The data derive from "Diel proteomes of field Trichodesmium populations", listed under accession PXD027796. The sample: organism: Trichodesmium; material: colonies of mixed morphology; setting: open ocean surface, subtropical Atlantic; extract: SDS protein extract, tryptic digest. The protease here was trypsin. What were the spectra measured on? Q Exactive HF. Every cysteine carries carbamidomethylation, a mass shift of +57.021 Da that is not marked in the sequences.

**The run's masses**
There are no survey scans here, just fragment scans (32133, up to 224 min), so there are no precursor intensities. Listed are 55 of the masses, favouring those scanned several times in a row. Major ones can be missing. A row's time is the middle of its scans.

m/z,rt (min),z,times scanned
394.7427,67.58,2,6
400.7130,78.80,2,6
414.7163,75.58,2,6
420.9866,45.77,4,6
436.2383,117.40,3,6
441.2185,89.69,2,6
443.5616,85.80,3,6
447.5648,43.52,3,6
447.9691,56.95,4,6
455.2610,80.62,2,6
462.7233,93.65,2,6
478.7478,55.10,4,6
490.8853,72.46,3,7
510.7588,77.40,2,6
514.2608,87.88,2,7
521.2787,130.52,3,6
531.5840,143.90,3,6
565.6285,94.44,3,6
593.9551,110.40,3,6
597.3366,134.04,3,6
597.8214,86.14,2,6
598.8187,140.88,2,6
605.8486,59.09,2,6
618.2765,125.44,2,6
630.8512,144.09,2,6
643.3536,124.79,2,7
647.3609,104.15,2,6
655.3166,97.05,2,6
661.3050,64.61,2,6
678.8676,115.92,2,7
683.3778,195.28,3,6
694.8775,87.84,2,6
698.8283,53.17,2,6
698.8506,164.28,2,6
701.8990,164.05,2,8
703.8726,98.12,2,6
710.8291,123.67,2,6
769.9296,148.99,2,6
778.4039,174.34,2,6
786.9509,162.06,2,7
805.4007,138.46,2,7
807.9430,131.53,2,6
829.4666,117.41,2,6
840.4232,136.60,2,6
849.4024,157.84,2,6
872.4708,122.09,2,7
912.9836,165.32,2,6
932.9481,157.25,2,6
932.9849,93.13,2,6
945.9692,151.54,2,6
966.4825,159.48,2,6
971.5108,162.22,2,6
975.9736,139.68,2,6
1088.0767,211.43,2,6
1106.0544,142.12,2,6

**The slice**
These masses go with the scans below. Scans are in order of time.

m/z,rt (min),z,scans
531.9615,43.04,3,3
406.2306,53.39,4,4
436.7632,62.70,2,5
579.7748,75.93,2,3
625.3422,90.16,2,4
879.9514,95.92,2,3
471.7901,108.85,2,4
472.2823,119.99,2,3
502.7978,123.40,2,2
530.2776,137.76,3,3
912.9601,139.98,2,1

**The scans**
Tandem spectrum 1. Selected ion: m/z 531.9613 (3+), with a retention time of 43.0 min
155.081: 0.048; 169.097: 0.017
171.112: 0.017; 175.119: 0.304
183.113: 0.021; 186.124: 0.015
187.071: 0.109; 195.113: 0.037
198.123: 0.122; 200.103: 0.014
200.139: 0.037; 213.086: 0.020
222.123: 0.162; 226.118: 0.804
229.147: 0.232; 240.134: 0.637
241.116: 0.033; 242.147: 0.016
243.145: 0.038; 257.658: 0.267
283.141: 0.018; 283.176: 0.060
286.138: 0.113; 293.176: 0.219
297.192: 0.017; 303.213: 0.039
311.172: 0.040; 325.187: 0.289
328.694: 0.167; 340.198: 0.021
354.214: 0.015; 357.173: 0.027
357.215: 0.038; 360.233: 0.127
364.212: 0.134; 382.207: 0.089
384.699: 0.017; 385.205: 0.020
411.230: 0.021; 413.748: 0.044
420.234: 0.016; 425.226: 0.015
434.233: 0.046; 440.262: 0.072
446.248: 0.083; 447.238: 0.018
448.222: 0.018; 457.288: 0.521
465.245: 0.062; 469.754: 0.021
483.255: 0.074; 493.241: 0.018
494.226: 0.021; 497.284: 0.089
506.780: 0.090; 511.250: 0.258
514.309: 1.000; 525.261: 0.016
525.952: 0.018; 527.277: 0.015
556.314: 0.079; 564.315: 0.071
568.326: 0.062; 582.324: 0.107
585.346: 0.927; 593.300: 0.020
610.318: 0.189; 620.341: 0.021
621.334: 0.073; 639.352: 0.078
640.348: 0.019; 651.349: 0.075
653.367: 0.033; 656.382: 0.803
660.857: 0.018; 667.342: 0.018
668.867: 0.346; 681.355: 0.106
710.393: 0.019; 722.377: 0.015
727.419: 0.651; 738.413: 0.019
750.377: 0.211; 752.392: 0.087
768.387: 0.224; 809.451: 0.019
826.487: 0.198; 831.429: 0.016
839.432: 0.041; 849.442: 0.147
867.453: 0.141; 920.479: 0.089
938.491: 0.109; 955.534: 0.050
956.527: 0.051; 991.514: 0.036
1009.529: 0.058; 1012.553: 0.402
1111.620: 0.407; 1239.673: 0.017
Annotation:
- y(1) +R, 175.12
- y(2) +K, 303.21
- y(3) +G, 360.23
- y(4) +P, 457.29
- y(4)²⁺, 229.15
- y(5) +G, 514.31
- y(5)²⁺, 257.66
- y(6) +A, 585.35
- y(6)²⁺, 293.18
- y(7) +A, 656.38
- y(7)²⁺, 328.69
- y(8) +A, 727.42
- y(8)²⁺, 364.21
- y(9) +V, 826.49
- y(9)²⁺, 413.75
- y(10) +E, 955.53
- y(11) +G, 1012.55
- y(11)²⁺, 506.78
- y(12) +V, 1111.62
- y(12)²⁺, 556.31
- y(13) +Q, 1239.67
- y(13)²⁺, 620.34
- y(14)²⁺ +P, 668.87
- y(14)³⁺, 446.25
- b(4), 483.26
- b(5) +V, 582.32
- b(7) +GE, 768.39
- b(7)²⁺, 384.70
- b(8) +V, 867.45
- b(8)²⁺, 434.23
- b(9) +A, 938.49
- b(9)²⁺, 469.75
- b(10) +A, 1009.53
- y(4)-NH3, 440.26
- y(5)-NH3, 497.28
- b(2)-H2O, 240.13
- b(2)-NH3, 241.12
- b(3)-H2O²⁺, 169.10
- b(4)-H2O, 465.25
- b(5)-H2O, 564.32
- b(6)-H2O, 621.33
- b(6)-H2O²⁺, 311.17
- b(7)-H2O, 750.38
- b(8)-H2O, 849.44
- b(8)-H2O²⁺, 425.23
- b(9)-H2O, 920.48
- b(10)-H2O, 991.51
- prec-H2O³⁺, 525.95
- int(GP), 155.08
- int(VA), 171.11
- int(GK), 186.12
- int(GE), 187.07
- int(PQ-CO), 198.12
- int(AAG), 200.10
- int(PQ), 226.12
- int(VAA), 242.15
- int(AGPG), 283.14
- int(PGK), 283.18
- int(VGE), 286.14
- int(PQV), 325.19
- int(GPGK), 340.20
- int(KPQ), 354.21
- int(GEVA), 357.17
- int(PQVG), 382.21
- int(VGEV), 385.21
- int(PQVGE), 511.25
- int(PQVGEV), 610.32
Putative IDs:
1. EKPQVGEVAAAGPGKR (prob. 99%)

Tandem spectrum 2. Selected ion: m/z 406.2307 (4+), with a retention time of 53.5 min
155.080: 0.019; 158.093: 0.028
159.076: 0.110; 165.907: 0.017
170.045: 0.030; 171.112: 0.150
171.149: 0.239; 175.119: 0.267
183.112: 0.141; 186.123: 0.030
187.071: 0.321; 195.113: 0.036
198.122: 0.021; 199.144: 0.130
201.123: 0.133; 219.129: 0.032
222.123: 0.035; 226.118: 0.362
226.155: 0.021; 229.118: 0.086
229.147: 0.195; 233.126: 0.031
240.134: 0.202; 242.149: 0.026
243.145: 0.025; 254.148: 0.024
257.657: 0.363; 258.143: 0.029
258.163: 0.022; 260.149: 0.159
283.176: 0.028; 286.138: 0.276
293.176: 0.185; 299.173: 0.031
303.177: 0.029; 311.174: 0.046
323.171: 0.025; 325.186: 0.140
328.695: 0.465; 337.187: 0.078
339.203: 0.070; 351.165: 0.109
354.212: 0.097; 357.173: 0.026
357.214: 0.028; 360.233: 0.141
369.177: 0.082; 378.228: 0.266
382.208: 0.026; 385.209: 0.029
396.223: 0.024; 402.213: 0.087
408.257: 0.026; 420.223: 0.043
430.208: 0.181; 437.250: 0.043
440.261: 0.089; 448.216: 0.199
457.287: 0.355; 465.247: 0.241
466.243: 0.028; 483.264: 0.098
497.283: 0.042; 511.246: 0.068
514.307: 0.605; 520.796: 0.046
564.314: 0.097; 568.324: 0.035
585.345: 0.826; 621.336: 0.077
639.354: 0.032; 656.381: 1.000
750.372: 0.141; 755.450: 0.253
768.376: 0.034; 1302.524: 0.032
Annotation:
- y(1) +R, 175.12
- y(3) +GK, 360.23
- y(4) +P, 457.29
- y(4)²⁺, 229.15
- y(5) +G, 514.31
- y(5)²⁺, 257.66
- y(6) +A, 585.35
- y(6)²⁺, 293.18
- y(7) +A, 656.38
- y(7)²⁺, 328.70
- y(8)³⁺ +A, 243.15
- b(15)³⁺, 483.26
- y(1)-NH3, 158.09
- y(4)-NH3, 440.26
- y(5)-NH3, 497.28
- y(6)-NH3, 568.32
- y(7)-NH3, 639.35
- b(2)-H2O, 254.15
- b(4)-H2O²⁺, 240.13
- int(GP), 155.08
- int(VA), 171.11
- int(GK), 186.12
- int(PQ-CO), 198.12
- int(PQ), 226.12
- int(KP), 226.16
- int(VAA), 242.15
- int(PGK), 283.18
- int(PQV), 325.19
- int(KPQ), 354.21
- int(PQVG), 382.21
- int(E[+14.0157]VAA), 385.21
Putative IDs:
1. E[+14.0157]KPQVGE[+14.0157]VAAAGPGKR (prob. 25%)
2. EK[+14.0157]PQVGE[+14.0157]VAAAGPGKR (prob. 10%)

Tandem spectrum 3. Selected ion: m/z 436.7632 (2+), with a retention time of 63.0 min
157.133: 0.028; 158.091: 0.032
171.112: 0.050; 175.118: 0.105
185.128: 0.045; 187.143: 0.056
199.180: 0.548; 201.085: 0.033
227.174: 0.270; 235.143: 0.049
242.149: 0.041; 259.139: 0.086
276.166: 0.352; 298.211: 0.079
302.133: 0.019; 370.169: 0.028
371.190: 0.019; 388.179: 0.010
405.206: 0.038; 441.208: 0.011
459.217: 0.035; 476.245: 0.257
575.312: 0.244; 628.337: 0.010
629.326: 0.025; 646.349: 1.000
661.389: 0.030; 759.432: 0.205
Annotation:
- y(1) +R, 175.12
- y(2) +T, 276.17
- y(5) +IAD, 575.31
- y(6) +A, 646.35
- y(7) +I, 759.43
- b(2) +LI, 227.17
- b(3) +A, 298.21
- y(1)-NH3, 158.09
- y(2)-NH3, 259.14
- y(6)-H2O, 628.34
- y(6)-NH3, 629.33
- a(2), 199.18
- int(IA-CO), 157.13
- int(IA), 185.13
- int(AIAD), 371.19
Putative IDs:
1. LIAIADTR (prob. 80%)

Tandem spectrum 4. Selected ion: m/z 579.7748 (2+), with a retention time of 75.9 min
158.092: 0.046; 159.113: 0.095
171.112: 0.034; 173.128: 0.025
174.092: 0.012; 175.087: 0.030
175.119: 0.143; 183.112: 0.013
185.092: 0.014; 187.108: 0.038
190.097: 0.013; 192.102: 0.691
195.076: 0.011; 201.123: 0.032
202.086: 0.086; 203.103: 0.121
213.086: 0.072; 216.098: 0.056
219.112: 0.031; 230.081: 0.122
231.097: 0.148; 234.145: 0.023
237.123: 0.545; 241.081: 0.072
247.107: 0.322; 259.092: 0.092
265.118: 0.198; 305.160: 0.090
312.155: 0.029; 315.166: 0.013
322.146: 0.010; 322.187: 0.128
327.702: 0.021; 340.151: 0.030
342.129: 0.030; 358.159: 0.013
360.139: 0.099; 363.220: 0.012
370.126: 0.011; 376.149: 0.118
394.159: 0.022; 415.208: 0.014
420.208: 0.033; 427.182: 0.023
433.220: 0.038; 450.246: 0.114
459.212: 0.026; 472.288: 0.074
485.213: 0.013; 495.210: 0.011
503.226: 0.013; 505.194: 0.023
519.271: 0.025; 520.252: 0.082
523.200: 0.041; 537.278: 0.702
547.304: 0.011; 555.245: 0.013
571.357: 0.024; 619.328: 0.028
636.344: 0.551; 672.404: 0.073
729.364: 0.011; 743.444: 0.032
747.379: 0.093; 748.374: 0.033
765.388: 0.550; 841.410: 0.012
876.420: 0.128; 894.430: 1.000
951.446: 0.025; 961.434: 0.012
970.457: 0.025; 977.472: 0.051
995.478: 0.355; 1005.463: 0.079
Annotation:
- y(1) +R, 175.12
- y(2) +F, 322.19
- y(3) +Q, 450.25
- y(4) +S, 537.28
- y(5) +V, 636.34
- y(6) +E, 765.39
- y(7) +E, 894.43
- y(8) +T, 995.48
- b(2) +YT, 265.12
- b(3) +E, 394.16
- b(4) +E, 523.20
- y(1)-NH3, 158.09
- y(2)-NH3, 305.16
- y(3)-NH3, 433.22
- y(4)-H2O, 519.27
- y(4)-NH3, 520.25
- y(6)-H2O, 747.38
- y(7)-H2O, 876.42
- y(8)-H2O, 977.47
- b(2)-H2O, 247.11
- b(3)-H2O, 376.15
- b(4)-H2O, 505.19
- a(2), 237.12
- a(4), 495.21
- int(VS-CO), 159.11
- int(VS), 187.11
- int(TE-CO), 203.10
- int(TE-H2O), 213.09
- int(SQ), 216.10
- int(TE), 231.10
- int(EE-H2O), 241.08
- int(EE), 259.09
- int(VSQ), 315.17
- int(EEV-H2O), 340.15
- int(TEE-H2O), 342.13
- int(EEV), 358.16
- int(TEE), 360.14
Putative IDs:
1. YTEEVSQFR (prob. 99%)

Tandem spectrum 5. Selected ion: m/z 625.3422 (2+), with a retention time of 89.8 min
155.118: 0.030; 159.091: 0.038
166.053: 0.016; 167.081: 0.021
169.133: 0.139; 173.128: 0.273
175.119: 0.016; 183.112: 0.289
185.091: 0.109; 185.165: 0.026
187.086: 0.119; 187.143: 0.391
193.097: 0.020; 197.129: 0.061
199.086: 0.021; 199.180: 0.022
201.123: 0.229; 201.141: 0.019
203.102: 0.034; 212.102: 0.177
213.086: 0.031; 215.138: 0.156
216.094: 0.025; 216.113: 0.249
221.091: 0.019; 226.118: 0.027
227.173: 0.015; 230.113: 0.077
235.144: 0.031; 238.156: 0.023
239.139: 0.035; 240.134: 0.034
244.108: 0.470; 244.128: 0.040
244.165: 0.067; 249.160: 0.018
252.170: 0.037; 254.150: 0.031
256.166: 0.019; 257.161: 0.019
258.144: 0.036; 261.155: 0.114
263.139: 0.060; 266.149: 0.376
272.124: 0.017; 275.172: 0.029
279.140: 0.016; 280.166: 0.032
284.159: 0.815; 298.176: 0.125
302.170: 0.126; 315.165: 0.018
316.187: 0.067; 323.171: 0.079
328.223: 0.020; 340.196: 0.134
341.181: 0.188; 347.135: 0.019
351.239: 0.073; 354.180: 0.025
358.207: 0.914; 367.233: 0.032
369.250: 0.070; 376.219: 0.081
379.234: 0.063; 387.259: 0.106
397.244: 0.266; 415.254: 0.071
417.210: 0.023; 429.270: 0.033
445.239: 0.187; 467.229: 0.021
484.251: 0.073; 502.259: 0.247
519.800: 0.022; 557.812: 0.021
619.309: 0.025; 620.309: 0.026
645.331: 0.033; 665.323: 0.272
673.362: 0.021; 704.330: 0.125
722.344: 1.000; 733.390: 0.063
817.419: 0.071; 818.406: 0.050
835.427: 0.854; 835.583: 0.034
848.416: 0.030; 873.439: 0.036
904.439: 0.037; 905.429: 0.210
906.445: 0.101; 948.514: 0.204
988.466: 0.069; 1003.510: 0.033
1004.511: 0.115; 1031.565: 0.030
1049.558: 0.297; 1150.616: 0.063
Annotation:
- y(2) +NK, 261.16
- y(3) +P, 358.21
- y(4) +S, 445.24
- y(5) +G, 502.26
- y(6) +Y, 665.32
- y(7) +G, 722.34
- y(8) +I, 835.43
- y(9) +I, 948.51
- y(10) +T, 1049.56
- y(11) +T, 1150.62
- b(2) +VT, 201.12
- b(3) +T, 302.17
- b(4) +I, 415.25
- y(2)-NH3, 244.13
- y(3)-H2O, 340.20
- y(3)-NH3, 341.18
- y(5)-H2O, 484.25
- y(7)-H2O, 704.33
- y(8)-H2O, 817.42
- y(8)-NH3, 818.41
- b(2)-H2O, 183.11
- b(3)-H2O, 284.16
- b(4)-H2O, 397.24
- a(2), 173.13
- a(4), 387.26
- int(SP-H2O), 167.08
- int(SP), 185.09
- int(TI-CO), 187.14
- int(GY-CO), 193.10
- int(TI-H2O), 197.13
- int(II-CO), 199.18
- int(TT), 203.10
- int(PN), 212.10
- int(TI), 215.14
- int(GY), 221.09
- int(II), 227.17
- int(TTI-H2O), 298.18
- int(TTI), 316.19
- int(TII), 328.22
- int(TTII), 429.27
Putative IDs:
1. VTTIIGYGSPNK (prob. 50%)
2. VTTLIGYGSPNK (prob. 50%)

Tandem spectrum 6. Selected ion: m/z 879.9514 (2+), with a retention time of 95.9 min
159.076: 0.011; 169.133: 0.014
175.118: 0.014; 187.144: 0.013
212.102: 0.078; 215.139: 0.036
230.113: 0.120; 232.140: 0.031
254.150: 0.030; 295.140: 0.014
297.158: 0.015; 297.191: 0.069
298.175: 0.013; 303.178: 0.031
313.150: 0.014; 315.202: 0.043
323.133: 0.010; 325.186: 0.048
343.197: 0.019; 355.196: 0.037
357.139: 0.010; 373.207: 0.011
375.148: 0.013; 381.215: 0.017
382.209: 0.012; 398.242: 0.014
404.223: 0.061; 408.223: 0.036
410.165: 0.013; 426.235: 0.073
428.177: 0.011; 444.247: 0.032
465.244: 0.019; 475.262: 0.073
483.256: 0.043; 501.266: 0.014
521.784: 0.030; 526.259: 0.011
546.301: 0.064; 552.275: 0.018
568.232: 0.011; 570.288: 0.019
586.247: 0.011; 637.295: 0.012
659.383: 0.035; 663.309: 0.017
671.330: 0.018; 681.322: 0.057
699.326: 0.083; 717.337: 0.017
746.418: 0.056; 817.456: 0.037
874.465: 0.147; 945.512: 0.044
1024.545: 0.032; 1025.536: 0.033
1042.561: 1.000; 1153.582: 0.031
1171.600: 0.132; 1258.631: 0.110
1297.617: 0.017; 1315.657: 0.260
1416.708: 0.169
Annotation:
- y(1) +R, 175.12
- y(2) +G, 232.14
- y(3) +A, 303.18
- y(4) +T, 404.22
- y(5) +A, 475.26
- y(6) +A, 546.30
- y(7) +L, 659.38
- y(8) +S, 746.42
- y(9) +A, 817.46
- y(10) +G, 874.47
- y(11) +A, 945.51
- y(12) +P, 1042.56
- y(12)²⁺, 521.78
- y(13) +E, 1171.60
- y(14) +S, 1258.63
- y(15) +G, 1315.66
- y(16) +T, 1416.71
- b(3) +AGT, 230.11
- b(4) +L, 343.20
- b(5) +T, 444.25
- b(6) +G, 501.27
- b(8) +SE, 717.34
- y(12)-H2O, 1024.55
- y(12)-NH3, 1025.54
- y(13)-H2O, 1153.58
- b(3)-H2O, 212.10
- b(4)-H2O, 325.19
- b(5)-H2O, 426.24
- b(6)-H2O, 483.26
- b(7)-H2O, 570.29
- b(8)-H2O, 699.33
- a(4), 315.20
- int(GT), 159.08
- int(TL-CO), 187.14
- int(TL), 215.14
- int(GTLT), 373.21
- int(TGSE), 375.15
Putative IDs:
1. AGTLTGSEPAGASLAATAGR (prob. 99%)

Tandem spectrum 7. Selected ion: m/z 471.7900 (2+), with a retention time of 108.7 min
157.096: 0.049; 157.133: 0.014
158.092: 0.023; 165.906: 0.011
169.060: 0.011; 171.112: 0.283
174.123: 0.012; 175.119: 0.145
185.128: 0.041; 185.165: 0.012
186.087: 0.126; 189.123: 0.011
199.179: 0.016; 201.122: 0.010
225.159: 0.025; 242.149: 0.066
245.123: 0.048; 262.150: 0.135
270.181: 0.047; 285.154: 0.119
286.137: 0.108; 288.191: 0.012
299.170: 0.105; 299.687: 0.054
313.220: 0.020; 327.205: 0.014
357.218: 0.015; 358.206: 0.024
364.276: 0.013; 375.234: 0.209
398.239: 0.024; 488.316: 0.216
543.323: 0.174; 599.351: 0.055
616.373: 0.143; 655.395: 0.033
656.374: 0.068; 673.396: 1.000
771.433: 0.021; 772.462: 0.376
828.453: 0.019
Annotation:
- y(1) +R, 175.12
- y(2) +S, 262.15
- y(3) +I, 375.23
- y(4) +I, 488.32
- y(5) +Q, 616.37
- y(6) +G, 673.40
- y(7) +V, 772.46
- b(2) +GL, 171.11
- b(3) +V, 270.18
- b(4) +G, 327.21
- y(1)-NH3, 158.09
- y(2)-NH3, 245.12
- y(3)-NH3, 358.21
- y(5)-NH3, 599.35
- y(5)-H2O²⁺, 299.69
- y(6)-NH3, 656.37
- int(VG), 157.10
- int(GQ), 186.09
- int(IS), 201.12
- int(QI), 242.15
- int(VGQ), 285.15
- int(GQI), 299.17
- int(LVGQ), 398.24
Putative IDs:
1. GLVGQIISR (prob. 99%)

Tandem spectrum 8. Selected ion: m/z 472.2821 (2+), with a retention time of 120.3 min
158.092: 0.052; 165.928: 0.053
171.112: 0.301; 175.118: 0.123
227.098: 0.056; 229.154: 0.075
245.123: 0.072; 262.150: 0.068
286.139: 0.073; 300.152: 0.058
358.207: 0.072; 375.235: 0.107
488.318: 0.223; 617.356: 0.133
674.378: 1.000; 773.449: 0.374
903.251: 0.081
Compared with scan 7, the neutral mass is about 0.98 Da heavier. The peaks in common include scan 7's b(2), y(1), y(2), y(3) and y(4). Shifted by that mass: that scan's y(5) to 617.36, y(6) to 674.38, y(7) to 773.45.
Annotation:
- y(1) +R, 175.12
- y(2) +S, 262.15
- y(3) +I, 375.24
- y(4) +I, 488.32
- y(5) +Q[+0.9840], 617.36
- y(6) +G, 674.38
- y(7) +V, 773.45
- b(2) +GL, 171.11
- y(1)-NH3, 158.09
- y(2)-NH3, 245.12
- y(3)-NH3, 358.21
- int(VGQ[+0.9840]), 286.14
- int(GQ[+0.9840]I), 300.15
Putative IDs:
1. GLVGQ[+0.9840]IISR (prob. 99%)

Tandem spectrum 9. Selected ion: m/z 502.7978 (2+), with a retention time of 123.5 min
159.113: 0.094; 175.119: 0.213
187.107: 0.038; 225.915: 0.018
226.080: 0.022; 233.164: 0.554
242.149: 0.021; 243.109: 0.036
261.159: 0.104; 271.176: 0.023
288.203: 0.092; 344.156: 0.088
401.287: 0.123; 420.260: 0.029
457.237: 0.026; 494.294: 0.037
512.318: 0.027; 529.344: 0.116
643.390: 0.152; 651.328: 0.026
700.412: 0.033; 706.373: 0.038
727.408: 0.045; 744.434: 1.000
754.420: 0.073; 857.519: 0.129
Annotation:
- y(1) +R, 175.12
- y(2) +L, 288.20
- y(3) +L, 401.29
- y(4) +Q, 529.34
- y(5) +N, 643.39
- y(6) +T, 744.43
- y(7) +L, 857.52
- b(2) +FL, 261.16
- y(2)-NH3, 271.18
- y(4)-NH3, 512.32
- y(6)-NH3, 727.41
- y(7)-H2O²⁺, 420.26
- a(2), 233.16
- int(QL), 242.15
- int(NQ), 243.11
- int(TNQ), 344.16
- int(LTNQ), 457.24
Putative IDs:
1. FLTNQLLR (prob. 99%)

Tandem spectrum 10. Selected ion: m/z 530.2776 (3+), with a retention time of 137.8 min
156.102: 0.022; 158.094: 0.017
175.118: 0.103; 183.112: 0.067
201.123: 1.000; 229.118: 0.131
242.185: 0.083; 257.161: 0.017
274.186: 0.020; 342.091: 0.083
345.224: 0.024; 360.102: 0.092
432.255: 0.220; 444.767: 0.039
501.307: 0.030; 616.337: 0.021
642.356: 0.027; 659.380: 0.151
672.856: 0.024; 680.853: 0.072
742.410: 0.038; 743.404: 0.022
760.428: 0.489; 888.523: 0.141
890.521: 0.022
Annotation:
- y(1) +R, 175.12
- y(2) +V, 274.19
- y(3) +A, 345.22
- y(4) +S, 432.26
- y(6) +QV, 659.38
- y(7) +T, 760.43
- y(8) +K, 888.52
- y(8)²⁺, 444.77
- y(9)²⁺ +L, 501.31
- y(11)²⁺ +DD, 616.34
- y(12)²⁺ +E, 680.85
- b(2) +DL, 229.12
- y(1)-NH3, 158.09
- y(2)-NH3, 257.16
- y(6)-NH3, 642.36
- y(7)-NH3, 743.40
- a(2), 201.12
- int(LK), 242.19
- int(EDD-H2O), 342.09
- int(EDD), 360.10
Putative IDs:
1. DLEDDLKTQVSAVR (prob. 70%)
2. DIEDDLKTQVSAVR (prob. 25%)

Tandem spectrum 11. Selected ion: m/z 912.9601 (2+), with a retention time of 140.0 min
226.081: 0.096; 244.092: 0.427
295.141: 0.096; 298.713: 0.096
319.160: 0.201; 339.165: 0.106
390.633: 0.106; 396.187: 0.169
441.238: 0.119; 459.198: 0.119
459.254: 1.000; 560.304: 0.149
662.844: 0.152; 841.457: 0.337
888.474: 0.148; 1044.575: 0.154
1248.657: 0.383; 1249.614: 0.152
Annotation:
- y(4), 459.25
- y(5) +T, 560.30
- y(8) +NTL, 888.47
- y(10) +GV, 1044.58
- y(12) +GF, 1248.66
- b(2) +EN, 244.09
- y(4)-H2O, 441.24
- b(2)-H2O, 226.08
- b(3)-H2O, 339.17
- b(4)-H2O, 396.19
Putative IDs:
1. ENLGYGFGVNTLTPSQK (prob. 90%)

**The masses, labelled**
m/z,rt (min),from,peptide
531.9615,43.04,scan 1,EKPQVGEVAAAGPGKR
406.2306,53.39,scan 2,E[+14.0157]KPQVGE[+14.0157]VAAAGPGKR (only a guess)
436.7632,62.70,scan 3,LIAIADTR (uncertain)
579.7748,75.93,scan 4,YTEEVSQFR
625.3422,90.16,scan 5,VTTIIGYGSPNK (I or L uncertain)
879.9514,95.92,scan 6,AGTLTGSEPAGASLAATAGR
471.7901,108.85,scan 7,GLVGQIISR
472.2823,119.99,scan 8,GLVGQ[+0.9840]IISR
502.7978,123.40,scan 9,FLTNQLLR
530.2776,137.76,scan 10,DLEDDLKTQVSAVR (I or L uncertain)
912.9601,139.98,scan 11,ENLGYGFGVNTLTPSQK